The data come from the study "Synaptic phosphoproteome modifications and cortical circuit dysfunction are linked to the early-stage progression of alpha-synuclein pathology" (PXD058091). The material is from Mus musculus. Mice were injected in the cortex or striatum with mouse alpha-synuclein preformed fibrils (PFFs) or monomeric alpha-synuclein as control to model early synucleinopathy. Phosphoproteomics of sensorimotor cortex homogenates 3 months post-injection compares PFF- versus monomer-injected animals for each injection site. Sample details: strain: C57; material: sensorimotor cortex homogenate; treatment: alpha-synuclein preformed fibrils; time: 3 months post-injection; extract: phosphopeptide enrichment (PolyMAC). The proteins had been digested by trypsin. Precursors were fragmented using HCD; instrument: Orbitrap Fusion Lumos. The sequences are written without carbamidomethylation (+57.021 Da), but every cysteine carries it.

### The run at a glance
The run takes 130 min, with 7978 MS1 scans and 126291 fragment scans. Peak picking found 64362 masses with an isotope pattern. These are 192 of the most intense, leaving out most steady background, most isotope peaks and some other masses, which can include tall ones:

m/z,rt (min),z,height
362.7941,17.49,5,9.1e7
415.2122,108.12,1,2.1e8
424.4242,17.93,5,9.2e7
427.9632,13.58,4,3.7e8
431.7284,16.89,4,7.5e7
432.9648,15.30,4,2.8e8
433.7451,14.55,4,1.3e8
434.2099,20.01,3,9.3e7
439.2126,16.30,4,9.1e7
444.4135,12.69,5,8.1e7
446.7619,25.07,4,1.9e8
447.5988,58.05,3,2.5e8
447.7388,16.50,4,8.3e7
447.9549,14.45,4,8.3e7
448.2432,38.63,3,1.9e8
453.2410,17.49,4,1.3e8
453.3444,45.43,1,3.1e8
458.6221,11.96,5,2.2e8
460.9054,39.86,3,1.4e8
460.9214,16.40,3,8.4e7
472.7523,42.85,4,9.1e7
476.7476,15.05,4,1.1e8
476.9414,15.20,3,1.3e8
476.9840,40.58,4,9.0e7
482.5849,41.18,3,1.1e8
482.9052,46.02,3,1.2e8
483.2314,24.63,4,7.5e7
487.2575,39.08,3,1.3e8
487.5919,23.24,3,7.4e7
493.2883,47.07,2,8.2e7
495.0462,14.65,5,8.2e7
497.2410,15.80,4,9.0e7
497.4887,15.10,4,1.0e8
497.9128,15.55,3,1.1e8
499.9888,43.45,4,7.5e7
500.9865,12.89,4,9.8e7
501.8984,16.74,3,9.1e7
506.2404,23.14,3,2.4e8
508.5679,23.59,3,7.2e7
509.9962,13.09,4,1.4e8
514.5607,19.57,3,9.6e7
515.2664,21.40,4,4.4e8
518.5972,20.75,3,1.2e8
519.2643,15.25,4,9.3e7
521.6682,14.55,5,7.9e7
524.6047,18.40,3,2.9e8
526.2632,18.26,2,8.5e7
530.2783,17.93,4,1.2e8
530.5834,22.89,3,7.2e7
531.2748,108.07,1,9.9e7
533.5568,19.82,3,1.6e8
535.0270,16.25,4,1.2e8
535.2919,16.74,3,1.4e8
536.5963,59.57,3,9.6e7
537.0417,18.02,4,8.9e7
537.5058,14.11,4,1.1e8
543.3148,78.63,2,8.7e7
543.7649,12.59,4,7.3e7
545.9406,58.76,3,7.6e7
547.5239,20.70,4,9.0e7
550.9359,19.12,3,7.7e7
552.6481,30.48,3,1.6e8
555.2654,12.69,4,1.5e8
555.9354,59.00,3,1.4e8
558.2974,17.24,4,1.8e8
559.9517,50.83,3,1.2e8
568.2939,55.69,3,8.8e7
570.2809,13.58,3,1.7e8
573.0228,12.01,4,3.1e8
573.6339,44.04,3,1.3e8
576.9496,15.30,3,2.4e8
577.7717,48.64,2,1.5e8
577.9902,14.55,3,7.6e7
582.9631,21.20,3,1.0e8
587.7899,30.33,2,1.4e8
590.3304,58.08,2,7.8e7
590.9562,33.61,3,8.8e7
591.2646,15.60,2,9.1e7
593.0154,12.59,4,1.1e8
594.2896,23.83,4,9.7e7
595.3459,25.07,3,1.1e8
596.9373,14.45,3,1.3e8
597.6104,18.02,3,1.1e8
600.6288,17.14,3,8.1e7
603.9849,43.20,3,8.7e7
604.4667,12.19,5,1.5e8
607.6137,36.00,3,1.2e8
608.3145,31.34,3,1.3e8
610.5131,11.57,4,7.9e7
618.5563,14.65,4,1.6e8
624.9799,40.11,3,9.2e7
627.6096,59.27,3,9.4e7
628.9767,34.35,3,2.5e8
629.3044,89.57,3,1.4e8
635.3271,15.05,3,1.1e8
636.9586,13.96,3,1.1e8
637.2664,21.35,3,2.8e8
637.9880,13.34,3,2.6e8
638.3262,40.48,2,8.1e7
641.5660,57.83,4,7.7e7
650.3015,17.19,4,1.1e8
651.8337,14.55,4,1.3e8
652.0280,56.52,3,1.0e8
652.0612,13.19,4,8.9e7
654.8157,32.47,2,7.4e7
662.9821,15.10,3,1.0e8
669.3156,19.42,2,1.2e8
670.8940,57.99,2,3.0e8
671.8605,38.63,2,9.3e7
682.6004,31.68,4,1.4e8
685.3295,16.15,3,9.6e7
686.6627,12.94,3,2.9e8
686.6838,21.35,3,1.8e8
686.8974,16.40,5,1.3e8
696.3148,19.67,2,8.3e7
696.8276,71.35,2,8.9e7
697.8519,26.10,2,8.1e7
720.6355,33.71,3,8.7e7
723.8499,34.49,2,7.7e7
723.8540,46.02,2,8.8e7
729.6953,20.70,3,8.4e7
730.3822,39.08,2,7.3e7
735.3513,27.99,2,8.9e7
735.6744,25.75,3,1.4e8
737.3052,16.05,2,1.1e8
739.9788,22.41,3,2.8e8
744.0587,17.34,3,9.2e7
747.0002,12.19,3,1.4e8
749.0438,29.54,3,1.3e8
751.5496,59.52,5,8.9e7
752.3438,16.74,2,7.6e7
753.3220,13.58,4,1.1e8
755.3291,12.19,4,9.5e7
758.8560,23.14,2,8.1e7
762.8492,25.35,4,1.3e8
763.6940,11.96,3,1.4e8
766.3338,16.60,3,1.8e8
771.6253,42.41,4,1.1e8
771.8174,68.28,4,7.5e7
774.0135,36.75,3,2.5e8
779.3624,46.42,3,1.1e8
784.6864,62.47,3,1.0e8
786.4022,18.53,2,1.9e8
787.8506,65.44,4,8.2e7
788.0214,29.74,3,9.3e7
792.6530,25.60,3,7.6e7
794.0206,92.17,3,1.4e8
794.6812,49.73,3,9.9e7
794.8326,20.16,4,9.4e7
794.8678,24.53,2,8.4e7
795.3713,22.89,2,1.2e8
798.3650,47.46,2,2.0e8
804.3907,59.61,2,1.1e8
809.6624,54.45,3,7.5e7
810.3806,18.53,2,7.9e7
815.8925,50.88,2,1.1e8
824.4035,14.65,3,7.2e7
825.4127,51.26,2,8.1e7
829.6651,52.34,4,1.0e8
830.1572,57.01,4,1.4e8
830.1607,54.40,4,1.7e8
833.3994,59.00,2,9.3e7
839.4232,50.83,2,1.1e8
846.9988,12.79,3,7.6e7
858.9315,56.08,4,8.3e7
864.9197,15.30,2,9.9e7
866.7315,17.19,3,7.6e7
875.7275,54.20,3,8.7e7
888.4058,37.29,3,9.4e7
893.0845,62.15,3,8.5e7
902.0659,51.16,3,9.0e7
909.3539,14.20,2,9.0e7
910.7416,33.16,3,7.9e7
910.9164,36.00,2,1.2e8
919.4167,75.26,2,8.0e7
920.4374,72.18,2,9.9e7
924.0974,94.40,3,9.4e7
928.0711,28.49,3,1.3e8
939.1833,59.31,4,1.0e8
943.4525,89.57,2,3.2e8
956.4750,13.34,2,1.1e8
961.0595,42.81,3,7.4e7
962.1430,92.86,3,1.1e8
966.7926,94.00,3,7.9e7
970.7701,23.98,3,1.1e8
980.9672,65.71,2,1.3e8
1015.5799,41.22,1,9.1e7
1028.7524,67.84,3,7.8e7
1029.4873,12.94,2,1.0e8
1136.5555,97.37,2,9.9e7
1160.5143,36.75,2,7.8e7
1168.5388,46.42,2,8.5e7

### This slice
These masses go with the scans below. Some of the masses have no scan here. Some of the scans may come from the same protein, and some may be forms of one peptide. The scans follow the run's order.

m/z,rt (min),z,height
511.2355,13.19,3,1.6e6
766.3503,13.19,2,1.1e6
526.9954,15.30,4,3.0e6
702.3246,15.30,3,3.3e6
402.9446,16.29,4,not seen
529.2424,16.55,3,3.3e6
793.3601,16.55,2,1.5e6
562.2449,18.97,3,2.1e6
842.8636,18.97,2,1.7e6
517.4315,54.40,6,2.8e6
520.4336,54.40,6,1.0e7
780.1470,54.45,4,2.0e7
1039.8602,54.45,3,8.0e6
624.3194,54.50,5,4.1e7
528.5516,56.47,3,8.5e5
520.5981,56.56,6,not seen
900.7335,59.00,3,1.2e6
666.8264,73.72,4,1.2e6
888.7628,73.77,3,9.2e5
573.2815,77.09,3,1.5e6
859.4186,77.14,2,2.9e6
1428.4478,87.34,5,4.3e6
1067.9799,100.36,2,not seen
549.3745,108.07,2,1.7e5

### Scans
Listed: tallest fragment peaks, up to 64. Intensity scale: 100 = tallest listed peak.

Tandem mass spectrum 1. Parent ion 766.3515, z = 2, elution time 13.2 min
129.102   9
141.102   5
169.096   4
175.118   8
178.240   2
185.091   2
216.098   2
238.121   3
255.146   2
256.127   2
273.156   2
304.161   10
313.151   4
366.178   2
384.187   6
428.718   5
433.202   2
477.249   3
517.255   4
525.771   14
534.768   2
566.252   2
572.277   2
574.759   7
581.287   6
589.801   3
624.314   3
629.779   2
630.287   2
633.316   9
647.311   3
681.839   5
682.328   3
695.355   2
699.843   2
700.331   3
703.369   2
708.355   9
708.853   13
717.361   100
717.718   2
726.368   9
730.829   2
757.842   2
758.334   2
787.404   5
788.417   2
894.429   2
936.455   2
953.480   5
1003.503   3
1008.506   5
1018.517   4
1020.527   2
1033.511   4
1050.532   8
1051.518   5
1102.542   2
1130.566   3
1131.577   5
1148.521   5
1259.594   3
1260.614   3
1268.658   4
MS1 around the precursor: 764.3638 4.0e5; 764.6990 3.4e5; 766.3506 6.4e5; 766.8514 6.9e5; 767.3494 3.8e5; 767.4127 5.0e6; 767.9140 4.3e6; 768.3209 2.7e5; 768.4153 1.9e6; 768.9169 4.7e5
Peak assignments: y1 = 175.118, y2 = 304.161, y3 = 433.202, y6 = 787.404, y9 = 1148.521, y9^2 = 574.759, y12^2 = 730.829, b2 = 169.096, b3 = 256.127, b4 = 384.187, y4-NH3 = 572.277, y7-H3PO4^2 = 428.718, y8-H3PO4 = 953.480, y8-H3PO4^2 = 477.249, y9-H3PO4 = 1050.532, y9-H3PO4^2 = 525.771, y9-NH3^2 = 566.252, y10-H3PO4^2 = 589.801, y10-H2O^2 = 629.779, y11-H3PO4^2 = 633.316, y12-H3PO4^2 = 681.839, b3-H2O = 238.121, b4-H2O = 366.178, b7-H3PO4 = 647.311, b11-H3PO4 = 1130.566, b12-H3PO4 = 1259.594, a2 = 141.102, precursor-H3PO4^2 = 717.361, precursor-NH3^2 = 757.842, int PS = 185.091, int SQ = 216.098, int PSQ = 313.151
Call: APSQPPS[+79.9663]PTREER
Confidence: very high, 99%

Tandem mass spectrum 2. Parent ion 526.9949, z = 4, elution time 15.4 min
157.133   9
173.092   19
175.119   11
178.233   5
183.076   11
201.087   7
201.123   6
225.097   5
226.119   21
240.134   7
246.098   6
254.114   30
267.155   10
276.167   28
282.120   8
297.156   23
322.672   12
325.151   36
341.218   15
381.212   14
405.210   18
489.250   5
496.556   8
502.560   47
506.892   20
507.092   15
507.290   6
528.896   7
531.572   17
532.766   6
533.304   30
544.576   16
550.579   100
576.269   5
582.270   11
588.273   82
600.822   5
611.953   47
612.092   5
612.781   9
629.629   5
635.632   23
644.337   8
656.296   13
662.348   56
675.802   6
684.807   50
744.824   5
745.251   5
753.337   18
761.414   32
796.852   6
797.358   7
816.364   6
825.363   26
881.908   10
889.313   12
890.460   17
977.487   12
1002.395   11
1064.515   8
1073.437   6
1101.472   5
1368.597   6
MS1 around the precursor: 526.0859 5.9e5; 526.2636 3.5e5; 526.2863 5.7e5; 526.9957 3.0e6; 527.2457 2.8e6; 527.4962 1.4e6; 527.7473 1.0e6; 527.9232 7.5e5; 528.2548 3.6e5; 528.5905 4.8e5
Peak assignments: y1 = 175.119, y2 = 276.167, y3 = 405.210, y4 = 533.304, y4^2 = 267.155, y5 = 662.348, y6 = 761.414, y6^2 = 381.212, y7 = 890.460, y8 = 977.487, y8^2 = 489.250, y9 = 1064.515, y9^2 = 532.766, y10^2 = 612.781, y11^2 = 656.296, y12 = 1368.597, y12^2 = 684.807, y13^2 = 753.337, y13^3 = 502.560, y14^2 = 796.852, y14^3 = 531.572, y15^2 = 825.363, y15^3 = 550.579, y16^2 = 881.908, y16^3 = 588.273, y17^3 = 611.953, y18^3 = 635.632, b2 = 201.087, y5-H2O = 644.337, y5-H2O^2 = 322.672, y12-H2O^2 = 675.802, y13-NH3^2 = 744.824, y15-H2O^2 = 816.364, b2-H2O = 183.076, b3-H2O = 254.114, b4-H2O = 325.151, a2 = 173.092, int SH = 225.097, int GSH = 282.120, y14^2 isotope = 797.358
Call: EAAALGSHGSCSSEVEKETR
Confidence: very high, 99%

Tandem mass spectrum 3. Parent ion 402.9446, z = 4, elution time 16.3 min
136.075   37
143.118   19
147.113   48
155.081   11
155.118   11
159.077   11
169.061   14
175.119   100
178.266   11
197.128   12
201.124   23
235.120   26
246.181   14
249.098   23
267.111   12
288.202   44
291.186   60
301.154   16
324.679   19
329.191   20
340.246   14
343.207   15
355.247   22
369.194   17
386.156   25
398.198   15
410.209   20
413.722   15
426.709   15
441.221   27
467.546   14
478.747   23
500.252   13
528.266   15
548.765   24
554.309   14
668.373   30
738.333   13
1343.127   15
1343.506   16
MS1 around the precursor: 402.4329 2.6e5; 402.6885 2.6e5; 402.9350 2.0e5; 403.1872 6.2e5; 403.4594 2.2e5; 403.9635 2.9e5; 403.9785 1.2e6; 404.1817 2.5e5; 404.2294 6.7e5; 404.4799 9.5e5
Peak assignments: y1 = 175.119, y3 = 329.191, y6^2 = 369.194, y7^2 = 426.709, y9^2 = 548.765, b3 = 301.154, b4 = 398.198
Call: KGDPDPFDDRHPGR
Confidence: high, 90%

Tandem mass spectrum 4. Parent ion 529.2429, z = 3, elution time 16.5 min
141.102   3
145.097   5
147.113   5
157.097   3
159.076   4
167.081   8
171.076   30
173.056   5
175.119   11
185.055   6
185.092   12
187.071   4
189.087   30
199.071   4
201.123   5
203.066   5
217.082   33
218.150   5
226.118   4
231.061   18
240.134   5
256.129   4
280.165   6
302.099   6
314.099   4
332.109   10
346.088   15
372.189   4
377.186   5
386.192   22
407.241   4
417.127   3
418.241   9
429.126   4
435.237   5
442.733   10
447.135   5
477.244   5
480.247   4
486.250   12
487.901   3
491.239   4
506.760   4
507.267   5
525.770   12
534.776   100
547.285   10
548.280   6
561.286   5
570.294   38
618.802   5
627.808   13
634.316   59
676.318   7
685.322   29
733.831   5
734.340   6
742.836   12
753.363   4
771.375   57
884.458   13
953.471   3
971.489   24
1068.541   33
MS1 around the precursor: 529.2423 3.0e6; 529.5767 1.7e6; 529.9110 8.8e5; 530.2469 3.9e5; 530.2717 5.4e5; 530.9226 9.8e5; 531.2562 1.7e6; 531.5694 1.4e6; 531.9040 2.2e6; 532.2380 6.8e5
Peak assignments: y1 = 175.119, y4 = 418.241, y5 = 547.285, y6 = 634.316, y7 = 771.375, y7^2 = 386.192, y8 = 884.458, y8^2 = 442.733, y9 = 971.489, y9^2 = 486.250, y10 = 1068.541, y10^2 = 534.776, y11^2 = 570.294, y12^2 = 627.808, y13^2 = 685.322, y14^2 = 742.836, b2 = 217.082, b3 = 332.109, b4 = 447.135, y7-H2O = 753.363, y7-H2O^2 = 377.186, y9-H2O^2 = 477.244, y10-H2O^2 = 525.770, y11-H2O^2 = 561.286, y12-H2O^2 = 618.802, y13-H2O^2 = 676.318, y14-H2O^2 = 733.831, b2-H2O = 199.071, b3-H2O = 314.099, b4-H2O = 429.126, a2 = 189.087, int PS-CO = 157.097, int DA-CO = 159.076, int PS-H2O = 167.081, int PS = 185.092, int DA = 187.071, int SL = 201.123, int DD-CO = 203.066, int DD = 231.061, int APS = 256.129, int DDA = 302.099, int DDD = 346.088, int DDDA = 417.127, int PSLH = 435.237, y14-H2O^2 isotope = 734.340
Call: TDDDAPSLHSETAAR
Confidence: very high, 99%

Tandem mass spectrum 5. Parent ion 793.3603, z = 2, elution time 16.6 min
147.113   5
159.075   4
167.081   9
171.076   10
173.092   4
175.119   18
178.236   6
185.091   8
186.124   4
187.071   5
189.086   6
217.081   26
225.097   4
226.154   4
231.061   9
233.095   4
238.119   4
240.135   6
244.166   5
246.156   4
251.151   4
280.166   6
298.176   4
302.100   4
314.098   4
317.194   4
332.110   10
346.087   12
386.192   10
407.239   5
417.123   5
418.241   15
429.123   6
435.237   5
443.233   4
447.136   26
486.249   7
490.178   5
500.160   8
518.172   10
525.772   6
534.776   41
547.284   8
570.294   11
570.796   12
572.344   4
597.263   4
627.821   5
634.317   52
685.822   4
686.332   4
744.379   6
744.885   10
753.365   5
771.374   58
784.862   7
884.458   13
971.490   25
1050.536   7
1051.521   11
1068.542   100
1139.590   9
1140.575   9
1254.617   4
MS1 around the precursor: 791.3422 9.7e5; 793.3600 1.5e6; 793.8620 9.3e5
Same neutral mass as scan 4, in a different charge state and at about the same time. The peaks in common include scan 4's y7, y7^2, y8, y9, y9^2, y10, y10^2 and y11^2.
Peak assignments: y1 = 175.119, y2 = 246.156, y3 = 317.194, y4 = 418.241, y5 = 547.284, y6 = 634.317, y7 = 771.374, y7^2 = 386.192, y8 = 884.458, y9 = 971.490, y9^2 = 486.249, y10 = 1068.542, y10^2 = 534.776, y11 = 1139.590, y11^2 = 570.294, y12 = 1254.617, b2 = 217.081, b3 = 332.110, b4 = 447.136, b5 = 518.172, y7-H2O = 753.365, y10-H2O = 1050.536, y10-NH3 = 1051.521, y10-H2O^2 = 525.772, b3-H2O = 314.098, b4-H2O = 429.123, b5-H2O = 500.160, a2 = 189.086, a5 = 490.178, int DA-CO = 159.075, int PS-H2O = 167.081, int TA = 173.092, int PS = 185.091, int DA = 187.071, int HS = 225.097, int DD = 231.061, int LH = 251.151, int PSL-H2O = 280.166, int PSL = 298.176, int DDA = 302.100, int DDD = 346.087, int DDDA = 417.123, int PSLH = 435.237, y11^2 isotope = 570.796
Call: TDDDAPSLHSETAAR
Confidence: very high, 99%

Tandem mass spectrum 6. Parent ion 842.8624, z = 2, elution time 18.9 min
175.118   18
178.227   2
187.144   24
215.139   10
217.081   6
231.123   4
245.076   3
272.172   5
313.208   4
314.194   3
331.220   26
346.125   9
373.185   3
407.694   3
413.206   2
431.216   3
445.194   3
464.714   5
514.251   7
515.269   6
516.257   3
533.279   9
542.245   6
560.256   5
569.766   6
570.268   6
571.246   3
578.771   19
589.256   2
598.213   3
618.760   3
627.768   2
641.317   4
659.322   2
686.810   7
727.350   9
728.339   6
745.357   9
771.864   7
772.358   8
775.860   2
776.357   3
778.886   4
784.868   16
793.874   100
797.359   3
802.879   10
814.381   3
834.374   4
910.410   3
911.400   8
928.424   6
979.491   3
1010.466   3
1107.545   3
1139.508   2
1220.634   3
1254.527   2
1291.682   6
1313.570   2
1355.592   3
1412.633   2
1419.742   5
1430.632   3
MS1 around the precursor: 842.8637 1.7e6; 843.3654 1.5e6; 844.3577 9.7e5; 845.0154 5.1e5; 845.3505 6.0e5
Peak assignments: y1 = 175.118, y2 = 331.220, y4 = 533.279, y6 = 745.357, y10 = 1254.527, y10^2 = 627.768, b2 = 215.139, b4 = 431.216, b5 = 560.256, b6 = 659.322, y2-H2O = 313.208, y2-NH3 = 314.194, y4-H2O = 515.269, y4-NH3 = 516.257, y6-H2O = 727.350, y6-NH3 = 728.339, y7-H3PO4 = 814.381, y7-H3PO4^2 = 407.694, y8-H3PO4 = 928.424, y8-H3PO4^2 = 464.714, y9-H3PO4^2 = 514.251, y10-H3PO4^2 = 578.771, y10-H2O^2 = 618.760, y12-H3PO4^2 = 686.810, b4-H2O = 413.206, b5-H2O = 542.245, b6-H2O = 641.317, b13-H3PO4 = 1412.633, a2 = 187.144, precursor-H3PO4^2 = 793.874, int TD = 217.081, int DE = 245.076, int TDE = 346.125, int TDEV = 445.194, int PDSDR = 571.246
Call: TLTDEVNS[+79.9663]PDSDRR
Confidence: very high, 99%

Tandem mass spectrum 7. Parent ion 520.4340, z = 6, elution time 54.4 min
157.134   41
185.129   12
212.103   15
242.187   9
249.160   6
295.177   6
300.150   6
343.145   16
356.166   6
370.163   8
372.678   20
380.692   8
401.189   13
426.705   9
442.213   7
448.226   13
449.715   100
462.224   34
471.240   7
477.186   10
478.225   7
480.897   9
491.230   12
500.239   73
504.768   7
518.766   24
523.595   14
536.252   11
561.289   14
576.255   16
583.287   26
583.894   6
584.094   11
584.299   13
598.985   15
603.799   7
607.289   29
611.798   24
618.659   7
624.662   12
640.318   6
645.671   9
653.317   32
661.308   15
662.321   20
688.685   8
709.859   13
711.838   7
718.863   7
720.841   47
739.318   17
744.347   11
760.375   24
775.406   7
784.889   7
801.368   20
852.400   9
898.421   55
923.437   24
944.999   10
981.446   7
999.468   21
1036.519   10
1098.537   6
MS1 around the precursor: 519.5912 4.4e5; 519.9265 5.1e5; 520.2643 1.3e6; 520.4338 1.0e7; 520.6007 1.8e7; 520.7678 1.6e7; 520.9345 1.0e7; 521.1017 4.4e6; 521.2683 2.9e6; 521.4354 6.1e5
Peak assignments: y4 = 536.252, y5 = 607.289, y6 = 744.347, y6^2 = 372.678, y7 = 801.368, y7^2 = 401.189, y8 = 898.421, y8^2 = 449.715, y9 = 999.468, y9^2 = 500.239, y10 = 1098.537, y13^2 = 720.841, y13^3 = 480.897, y14^2 = 784.889, y14^3 = 523.595, y15^3 = 561.289, y16^3 = 598.985, b2 = 185.129, b6 = 661.308, b7 = 760.375, b7^2 = 380.692, b8 = 923.437, b8^2 = 462.224, b9 = 1036.519, b9^2 = 518.766, b10^2 = 583.287, b11^2 = 611.798, b12^2 = 662.321, b13^2 = 718.863, b14^2 = 775.406, b17^2 = 944.999, y9-H2O^2 = 491.230, y13-H2O^2 = 711.838, b12-H2O^2 = 653.317, b13-H2O^2 = 709.859, a2 = 157.134, int PN = 212.103, int LK = 242.187, int PNM = 343.145, int PNMV = 442.213, int KPNM = 471.240, int SDHH = 477.186, int PNMVTP = 640.318
Call: ALSDHHVYLEGTLLKPNMVTPGHACTQK
Confidence: very high, 99%

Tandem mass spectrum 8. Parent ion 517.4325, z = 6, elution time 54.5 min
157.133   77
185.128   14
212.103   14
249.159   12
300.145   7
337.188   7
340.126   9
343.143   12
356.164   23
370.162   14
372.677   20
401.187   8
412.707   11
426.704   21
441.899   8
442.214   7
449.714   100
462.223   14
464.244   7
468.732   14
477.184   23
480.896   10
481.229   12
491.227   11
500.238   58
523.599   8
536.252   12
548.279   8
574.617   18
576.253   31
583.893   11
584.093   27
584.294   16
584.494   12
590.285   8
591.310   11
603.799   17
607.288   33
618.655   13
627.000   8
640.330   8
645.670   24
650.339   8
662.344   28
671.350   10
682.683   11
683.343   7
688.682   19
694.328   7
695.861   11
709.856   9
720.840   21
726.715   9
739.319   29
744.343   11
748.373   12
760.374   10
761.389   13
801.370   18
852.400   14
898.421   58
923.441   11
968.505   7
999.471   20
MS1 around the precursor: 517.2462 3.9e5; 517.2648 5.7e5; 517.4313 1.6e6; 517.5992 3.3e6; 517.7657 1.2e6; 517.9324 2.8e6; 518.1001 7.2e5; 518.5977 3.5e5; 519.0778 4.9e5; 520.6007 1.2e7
Compared with scan 7, the neutral mass is about 18.01 Da lighter. The peaks in common include scan 7's y7^2, y8, y8^2, y9, y9^2, y13^2, y13^3 and y14^3. Shifted by that mass, divided by the ion's charge: scan 7's b13^2 to 709.856.
Peak assignments: y4 = 536.252, y5 = 607.288, y6 = 744.343, y6^2 = 372.677, y7 = 801.370, y7^2 = 401.187, y8 = 898.421, y8^2 = 449.714, y8^3 = 300.145, y9 = 999.471, y9^2 = 500.238, y13^2 = 720.840, y13^3 = 480.896, y14^3 = 523.599, y18^3 = 645.670, y19^3 = 688.682, b2 = 185.128, b7 = 760.374, b8 = 923.441, b8^2 = 462.223, b13^2 = 709.856, a2 = 157.133, int PN = 212.103, int SDH = 340.126, int PNM = 343.143, int PNMV = 442.214, int SDHH = 477.184, y13^3 isotope = 481.229
Call: ALSDHHVYLEGT[-18.0106]LLKPNMVTPGHACTQK
Confidence: low, 60%
Other contenders: ALSDHHVYLE[-18.0106]GTLLKPNMVTPGHACTQK (very low, 25%)
Too few site-determining ions to place the modification firmly.

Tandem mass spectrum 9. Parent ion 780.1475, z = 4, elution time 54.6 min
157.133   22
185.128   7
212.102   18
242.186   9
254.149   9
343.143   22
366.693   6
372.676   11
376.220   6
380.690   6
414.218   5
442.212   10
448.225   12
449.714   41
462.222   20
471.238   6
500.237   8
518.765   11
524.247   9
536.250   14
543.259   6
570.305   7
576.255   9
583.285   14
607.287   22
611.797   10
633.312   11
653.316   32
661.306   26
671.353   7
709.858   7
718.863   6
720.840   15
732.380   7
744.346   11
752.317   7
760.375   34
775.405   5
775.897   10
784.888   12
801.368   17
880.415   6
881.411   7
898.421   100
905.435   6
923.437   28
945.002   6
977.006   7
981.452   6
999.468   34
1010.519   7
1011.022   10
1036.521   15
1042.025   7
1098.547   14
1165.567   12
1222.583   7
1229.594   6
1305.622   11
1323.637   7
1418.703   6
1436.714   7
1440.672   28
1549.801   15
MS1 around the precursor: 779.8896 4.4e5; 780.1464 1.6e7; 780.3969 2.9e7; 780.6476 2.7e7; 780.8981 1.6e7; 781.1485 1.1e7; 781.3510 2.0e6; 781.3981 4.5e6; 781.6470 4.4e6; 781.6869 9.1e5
The same neutral mass as scan 7, in a different charge state and at about the same time. The peaks in common include scan 7's y6^2, y7, y8, y8^2, y9, y9^2, y13^2 and y14^2.
Peak assignments: y3 = 376.220, y4 = 536.250, y5 = 607.287, y6 = 744.346, y6^2 = 372.676, y7 = 801.368, y8 = 898.421, y8^2 = 449.714, y9 = 999.468, y9^2 = 500.237, y13 = 1440.672, y13^2 = 720.840, y14^2 = 784.888, y18^2 = 977.006, y20^3 = 732.380, b2 = 185.128, b5 = 524.247, b6 = 661.306, b7 = 760.375, b7^2 = 380.690, b8 = 923.437, b8^2 = 462.222, b9 = 1036.521, b9^2 = 518.765, b10 = 1165.567, b10^2 = 583.285, b11 = 1222.583, b11^2 = 611.797, b12 = 1323.637, b13 = 1436.714, b13^2 = 718.863, b14 = 1549.801, b14^2 = 775.405, b17^2 = 945.002, b18^2 = 1010.519, y8-H2O = 880.415, y9-H2O = 981.452, b3-H2O = 254.149, b8-H2O = 905.435, b12-H2O = 1305.622, b12-H2O^2 = 653.316, b13-H2O = 1418.703, b13-H2O^2 = 709.858, a2 = 157.133, a6 = 633.312, precursor-NH3^4 = 775.897, int PN = 212.102, int LK = 242.186, int PNM = 343.143, int PNMV = 442.212, int KPNM = 471.238, int PNMVT = 543.259, b18^2 isotope = 1011.022
Call: ALSDHHVYLEGTLLKPNMVTPGHACTQK
Confidence: very high, 99%

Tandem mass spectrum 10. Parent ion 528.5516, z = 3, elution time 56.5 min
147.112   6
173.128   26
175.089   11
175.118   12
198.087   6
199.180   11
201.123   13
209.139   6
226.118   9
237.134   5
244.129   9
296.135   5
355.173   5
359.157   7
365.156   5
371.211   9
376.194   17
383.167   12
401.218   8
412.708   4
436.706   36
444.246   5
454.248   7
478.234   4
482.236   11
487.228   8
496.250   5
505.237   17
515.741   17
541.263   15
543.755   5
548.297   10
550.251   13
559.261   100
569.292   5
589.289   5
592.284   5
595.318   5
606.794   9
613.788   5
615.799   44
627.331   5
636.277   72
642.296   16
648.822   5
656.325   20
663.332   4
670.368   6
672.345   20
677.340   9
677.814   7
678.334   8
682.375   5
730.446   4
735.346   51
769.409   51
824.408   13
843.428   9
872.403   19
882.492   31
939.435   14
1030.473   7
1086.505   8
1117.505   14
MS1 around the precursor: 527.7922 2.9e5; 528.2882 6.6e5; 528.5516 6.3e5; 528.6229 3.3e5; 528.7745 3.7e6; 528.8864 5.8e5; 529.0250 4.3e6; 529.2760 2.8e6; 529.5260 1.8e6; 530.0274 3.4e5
Peak assignments: y1 = 175.118, y4 = 548.297, y5 = 677.340, y6 = 824.408, y6^2 = 412.708, y7 = 939.435, y8 = 1086.505, y8^2 = 543.755, y10-H3PO4^2 = 613.788, y11-H3PO4^2 = 642.296, y12-H3PO4^2 = 677.814, a2 = 175.089
Call: MAGS[+79.9663]AFDFENMKR
Confidence: high, 90%
Looks chimeric with: SLDKDPLLLSGTHVMEGSGR, 4+, precursor 528.77. Ions: b2 = 201.123, y4 = 376.194, b4 = 444.246, y5 = 505.237, y6 = 636.277, b6 = 656.325, y7 = 735.346, b7 = 769.409, y8 = 872.403, b8 = 882.492, y10 = 1030.473, y11 = 1117.505

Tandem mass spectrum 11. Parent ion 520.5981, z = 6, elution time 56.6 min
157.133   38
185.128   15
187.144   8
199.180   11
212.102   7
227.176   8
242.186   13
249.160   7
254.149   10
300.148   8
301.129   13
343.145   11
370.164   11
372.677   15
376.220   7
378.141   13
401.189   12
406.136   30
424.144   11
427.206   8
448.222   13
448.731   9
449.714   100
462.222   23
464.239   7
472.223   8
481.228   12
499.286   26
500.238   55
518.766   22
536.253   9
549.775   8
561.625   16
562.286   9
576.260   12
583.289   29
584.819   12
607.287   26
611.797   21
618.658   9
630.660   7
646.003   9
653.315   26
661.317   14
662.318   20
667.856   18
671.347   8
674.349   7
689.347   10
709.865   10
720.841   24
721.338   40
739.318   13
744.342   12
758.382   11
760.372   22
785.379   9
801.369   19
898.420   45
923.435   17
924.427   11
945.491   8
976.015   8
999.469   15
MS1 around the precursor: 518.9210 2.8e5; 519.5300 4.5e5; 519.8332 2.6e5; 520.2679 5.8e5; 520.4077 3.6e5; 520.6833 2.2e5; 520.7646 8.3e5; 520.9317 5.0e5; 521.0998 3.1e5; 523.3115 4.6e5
Against scan 9, this peptide measures about 0.98 Da heavier. Recurring here: that scan's y5, y6, y6^2, y7, y8, y8^2, y9 and y9^2. Shifted by that mass, divided by the ion's charge: that scan's b17^2 to 945.491, y13^2 to 721.338, y14^2 to 785.379.
Peak assignments: y3 = 376.220, y4 = 536.253, y5 = 607.287, y6 = 744.342, y6^2 = 372.677, y7 = 801.369, y7^2 = 401.189, y8 = 898.420, y8^2 = 449.714, y8^3 = 300.148, y9 = 999.469, y9^2 = 500.238, y10^2 = 549.775, y13^2 = 721.338, y13^3 = 481.228, y14^2 = 785.379, y15^3 = 561.625, b2 = 185.128, b6 = 661.317, b7 = 760.372, b8 = 923.435, b8^2 = 462.222, b9^2 = 518.766, b10^2 = 583.289, b11^2 = 611.797, b12^2 = 662.318, b17^2 = 945.491, b17^3 = 630.660, b18^3 = 674.349, b3-H2O = 254.149, b12-H2O^2 = 653.315, b13-H2O^2 = 709.865, a2 = 157.133, int LL-CO = 199.180, int LL = 227.176, int LK = 242.186, int KPN[+0.9840]M = 472.223
Call: ALSDHHVYLEGTLLKPN[+0.9840]MVTPGHACTQK
Confidence: high, 95%

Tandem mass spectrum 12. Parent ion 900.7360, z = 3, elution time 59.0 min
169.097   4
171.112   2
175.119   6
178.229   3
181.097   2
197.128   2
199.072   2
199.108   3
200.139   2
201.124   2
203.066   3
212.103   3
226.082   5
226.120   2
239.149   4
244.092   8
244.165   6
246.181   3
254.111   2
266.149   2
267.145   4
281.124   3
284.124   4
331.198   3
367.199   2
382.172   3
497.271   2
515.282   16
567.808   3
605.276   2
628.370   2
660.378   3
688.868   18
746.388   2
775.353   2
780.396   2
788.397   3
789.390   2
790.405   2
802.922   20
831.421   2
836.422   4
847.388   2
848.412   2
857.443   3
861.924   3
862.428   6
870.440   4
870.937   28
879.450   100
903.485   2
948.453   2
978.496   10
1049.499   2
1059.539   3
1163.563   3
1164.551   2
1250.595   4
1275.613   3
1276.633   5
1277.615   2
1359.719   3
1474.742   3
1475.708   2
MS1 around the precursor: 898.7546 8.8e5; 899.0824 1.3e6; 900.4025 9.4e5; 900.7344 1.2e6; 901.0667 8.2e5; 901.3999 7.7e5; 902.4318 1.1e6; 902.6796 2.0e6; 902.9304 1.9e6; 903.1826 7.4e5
Peak assignments: y2 = 244.165, y3 = 331.198, y5 = 515.282, y6 = 628.370, y7 = 788.397, y12 = 1275.613, b2 = 203.066, y5-H2O = 497.271, y21-H3PO4^2 = 1049.499, b3-H2O = 284.124
Call: DSVDSGSTTPNS[+79.9663]PVSESALCIPSSPK picked at isotope +1
Confidence: low, 45%
Other contenders: DSVDSGSTT[+79.9663]PNSPVSESALCIPSSPK picked at isotope +1 (very low, 20%); DSVDSGS[+79.9663]TTPNSPVSESALCIPSSPK picked at isotope +1 (very low, 10%); DSVDSGST[+79.9663]TPNSPVSESALCIPSSPK picked at isotope +1 (very low, 10%)
Too few site-determining ions to place the modification firmly.

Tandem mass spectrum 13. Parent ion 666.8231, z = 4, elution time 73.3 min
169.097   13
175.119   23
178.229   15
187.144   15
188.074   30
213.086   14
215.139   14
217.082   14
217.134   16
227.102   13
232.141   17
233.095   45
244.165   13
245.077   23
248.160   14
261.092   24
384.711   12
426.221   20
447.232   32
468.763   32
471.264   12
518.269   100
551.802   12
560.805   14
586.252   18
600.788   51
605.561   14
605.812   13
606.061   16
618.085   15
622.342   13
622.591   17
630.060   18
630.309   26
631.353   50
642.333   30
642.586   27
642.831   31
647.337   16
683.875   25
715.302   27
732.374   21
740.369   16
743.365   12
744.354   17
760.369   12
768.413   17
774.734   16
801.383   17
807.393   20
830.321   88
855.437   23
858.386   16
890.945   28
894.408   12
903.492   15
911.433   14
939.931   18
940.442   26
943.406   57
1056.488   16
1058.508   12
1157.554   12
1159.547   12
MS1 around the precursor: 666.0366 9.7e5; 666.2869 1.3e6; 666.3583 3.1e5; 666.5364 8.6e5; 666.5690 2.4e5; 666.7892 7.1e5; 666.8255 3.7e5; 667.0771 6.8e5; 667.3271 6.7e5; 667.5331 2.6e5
Peak assignments: y1 = 175.119, y2 = 232.141, y5 = 447.232, y6 = 518.269, y7 = 631.353, y8 = 768.413, y8^2 = 384.711, y9 = 855.437, y14^2 = 683.875, y23^3 = 807.393, y24^4 = 630.060, b9-H3PO4^2 = 468.763, b11-H3PO4^2 = 600.788, b17-H2O^2 = 939.931, a2 = 217.134, precursor-H3PO4^4 = 642.333, y24^4 isotope = 630.309, precursor-H3PO4^4 isotope = 642.586, precursor-H3PO4^4 2nd isotope = 642.831
Call: FPAAARPRS[+79.9663]PS[+79.9663]PISTLSHLAGSAGR
Confidence: high, 85%
Looks chimeric with: MEDEEELAHQYETIIDECGHGR, 4+, precursor 666.04. Ions: b2 = 261.092, y4 = 426.221, y5 = 586.252, y7 = 830.321, y8 = 943.406, y9 = 1056.488

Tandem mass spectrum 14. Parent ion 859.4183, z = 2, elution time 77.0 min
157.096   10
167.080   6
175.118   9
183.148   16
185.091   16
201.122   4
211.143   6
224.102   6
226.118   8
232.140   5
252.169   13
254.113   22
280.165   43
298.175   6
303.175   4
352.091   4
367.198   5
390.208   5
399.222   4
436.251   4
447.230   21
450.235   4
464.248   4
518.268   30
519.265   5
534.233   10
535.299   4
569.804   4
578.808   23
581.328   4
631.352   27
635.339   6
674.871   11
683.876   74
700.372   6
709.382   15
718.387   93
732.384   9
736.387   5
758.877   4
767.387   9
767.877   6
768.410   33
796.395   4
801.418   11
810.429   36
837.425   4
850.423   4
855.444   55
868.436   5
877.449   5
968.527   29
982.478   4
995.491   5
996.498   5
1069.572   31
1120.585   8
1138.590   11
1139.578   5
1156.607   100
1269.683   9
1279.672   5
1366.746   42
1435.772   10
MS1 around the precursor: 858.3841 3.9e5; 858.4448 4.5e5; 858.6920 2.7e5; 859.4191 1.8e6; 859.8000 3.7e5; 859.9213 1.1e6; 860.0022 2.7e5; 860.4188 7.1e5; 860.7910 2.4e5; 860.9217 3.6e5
Relative to scan 13, the neutral mass is about 946.44 Da lighter. The peaks in common include scan 13's y1, y2, y5, y6, y7, y8, y9 and y14^2.
Peak assignments: y1 = 175.118, y2 = 232.140, y3 = 303.175, y4 = 390.208, y5 = 447.230, y6 = 518.268, y7 = 631.352, y8 = 768.410, y9 = 855.444, y10 = 968.527, y11 = 1069.572, y11^2 = 535.299, y12 = 1156.607, y12^2 = 578.808, y13 = 1269.683, y13^2 = 635.339, y14 = 1366.746, y14^2 = 683.876, b2 = 185.091, b3 = 352.091, y9-H2O = 837.425, y12-H2O = 1138.590, y12-NH3 = 1139.578, y12-H2O^2 = 569.804, y14-H2O^2 = 674.871, y15-H3PO4 = 1435.772, y15-H3PO4^2 = 718.387, b2-H2O = 167.080, b3-H3PO4 = 254.113, b5-H3PO4 = 464.248, a2 = 157.096, precursor-H3PO4^2 = 810.429, precursor-H2O^2 = 850.423, int PI-CO = 183.148, int IS = 201.122, int PI = 211.143, int PIS-H2O = 280.165, int PIS = 298.175, int PIST = 399.222
Call: SPS[+79.9663]PISTLSHLAGSAGR
Confidence: very high, 99%

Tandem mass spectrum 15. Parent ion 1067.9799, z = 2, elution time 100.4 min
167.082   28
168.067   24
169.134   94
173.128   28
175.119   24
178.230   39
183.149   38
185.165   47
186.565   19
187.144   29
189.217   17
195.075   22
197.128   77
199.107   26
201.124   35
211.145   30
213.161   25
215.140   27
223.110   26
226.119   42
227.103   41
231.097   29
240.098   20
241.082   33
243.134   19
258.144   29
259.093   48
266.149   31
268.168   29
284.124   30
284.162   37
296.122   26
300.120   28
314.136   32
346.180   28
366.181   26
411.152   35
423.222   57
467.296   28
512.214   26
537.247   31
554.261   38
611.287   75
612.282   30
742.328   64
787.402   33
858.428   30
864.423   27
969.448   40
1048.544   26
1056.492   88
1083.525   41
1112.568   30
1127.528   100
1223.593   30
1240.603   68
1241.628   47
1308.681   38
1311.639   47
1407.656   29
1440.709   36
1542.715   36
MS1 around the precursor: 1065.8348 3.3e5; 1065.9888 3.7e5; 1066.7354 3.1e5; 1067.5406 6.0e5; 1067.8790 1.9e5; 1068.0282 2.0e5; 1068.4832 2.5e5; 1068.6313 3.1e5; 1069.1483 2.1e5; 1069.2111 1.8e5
Peak assignments: y3 = 423.222, y4 = 554.261, y5 = 611.287, y6 = 742.328, y8 = 969.448, y9 = 1056.492, y10 = 1127.528, y11 = 1240.603, y12 = 1311.639, b2 = 197.128, y2-H2O = 258.144, y11-NH3 = 1223.593, y11-NH3^2 = 612.282, b3-H3PO4 = 266.149, a2 = 169.134, int TE = 231.097
Call: VPS[+79.9663]TETEALASNLMGMFEK
Confidence: low, 45%
Other contenders: VPST[+79.9663]ETEALASNLMGMFEK (low, 45%); VPSTET[+79.9663]EALASNLMGMFEK (very low, 10%)
Too few site-determining ions to place the modification firmly.

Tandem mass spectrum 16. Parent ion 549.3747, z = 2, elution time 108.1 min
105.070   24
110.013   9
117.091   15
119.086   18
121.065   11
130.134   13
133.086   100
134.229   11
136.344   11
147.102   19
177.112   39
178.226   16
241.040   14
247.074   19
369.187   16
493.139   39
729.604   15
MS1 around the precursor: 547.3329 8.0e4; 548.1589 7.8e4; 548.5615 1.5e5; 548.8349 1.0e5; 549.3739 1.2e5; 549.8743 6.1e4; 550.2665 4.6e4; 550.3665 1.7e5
Peak assignments: -
Call: not identified

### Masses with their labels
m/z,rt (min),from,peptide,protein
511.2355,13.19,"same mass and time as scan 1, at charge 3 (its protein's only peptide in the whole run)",APSQPPS[+79.9663]PTREER,Gemin5 (rests on one peptide)
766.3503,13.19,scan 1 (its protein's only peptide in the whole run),APSQPPS[+79.9663]PTREER,Gemin5 (rests on one peptide)
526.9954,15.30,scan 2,EAAALGSHGSCSSEVEKETR,Atp6v1g1
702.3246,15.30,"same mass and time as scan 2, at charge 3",EAAALGSHGSCSSEVEKETR,Atp6v1g1
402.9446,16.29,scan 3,KGDPDPFDDRHPGR,Dcaf1
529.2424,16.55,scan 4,TDDDAPSLHSETAAR,Grm5
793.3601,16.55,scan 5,TDDDAPSLHSETAAR,Grm5
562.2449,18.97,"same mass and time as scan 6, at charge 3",TLTDEVNS[+79.9663]PDSDRR,Smarcc2
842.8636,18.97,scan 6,TLTDEVNS[+79.9663]PDSDRR,Smarcc2
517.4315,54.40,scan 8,ALSDHHVYLEGT[-18.0106]LLKPNMVTPGHACTQK (site uncertain),Aldoa
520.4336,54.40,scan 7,ALSDHHVYLEGTLLKPNMVTPGHACTQK,Aldoa
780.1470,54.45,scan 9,ALSDHHVYLEGTLLKPNMVTPGHACTQK,Aldoa
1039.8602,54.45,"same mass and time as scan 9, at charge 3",ALSDHHVYLEGTLLKPNMVTPGHACTQK,Aldoa
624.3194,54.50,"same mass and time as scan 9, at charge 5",ALSDHHVYLEGTLLKPNMVTPGHACTQK,Aldoa
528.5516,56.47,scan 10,MAGS[+79.9663]AFDFENMKR,Gdi1
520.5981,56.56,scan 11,ALSDHHVYLEGTLLKPN[+0.9840]MVTPGHACTQK,Aldoa
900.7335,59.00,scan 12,DSVDSGSTTPNS[+79.9663]PVSESALCIPSSPK picked at isotope +1 (only a guess),"Grm5, if the peptide is right"
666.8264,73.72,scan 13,FPAAARPRS[+79.9663]PS[+79.9663]PISTLSHLAGSAGR,Grm5
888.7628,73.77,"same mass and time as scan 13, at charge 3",FPAAARPRS[+79.9663]PS[+79.9663]PISTLSHLAGSAGR,Grm5
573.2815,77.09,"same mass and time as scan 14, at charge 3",SPS[+79.9663]PISTLSHLAGSAGR,Grm5
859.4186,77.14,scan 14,SPS[+79.9663]PISTLSHLAGSAGR,Grm5
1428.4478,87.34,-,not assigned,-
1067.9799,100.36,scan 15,VPS[+79.9663]TETEALASNLMGMFEK (site uncertain),Gdi1
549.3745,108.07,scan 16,not assigned,-

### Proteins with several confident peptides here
- Scans 4, 5, 13 and 14: 3 peptides of Metabotropic glutamate receptor 5 (Grm5, Q3UVX5). These scans cover residues 1006-1045 of its 1203 residues. Scan 12 may belong here too.
- Scans 10 and 15: 2 peptides of Rab GDP dissociation inhibitor alpha (Gdi1, P50396). These scans cover residues 119-137 and 424-436 of its 447 residues.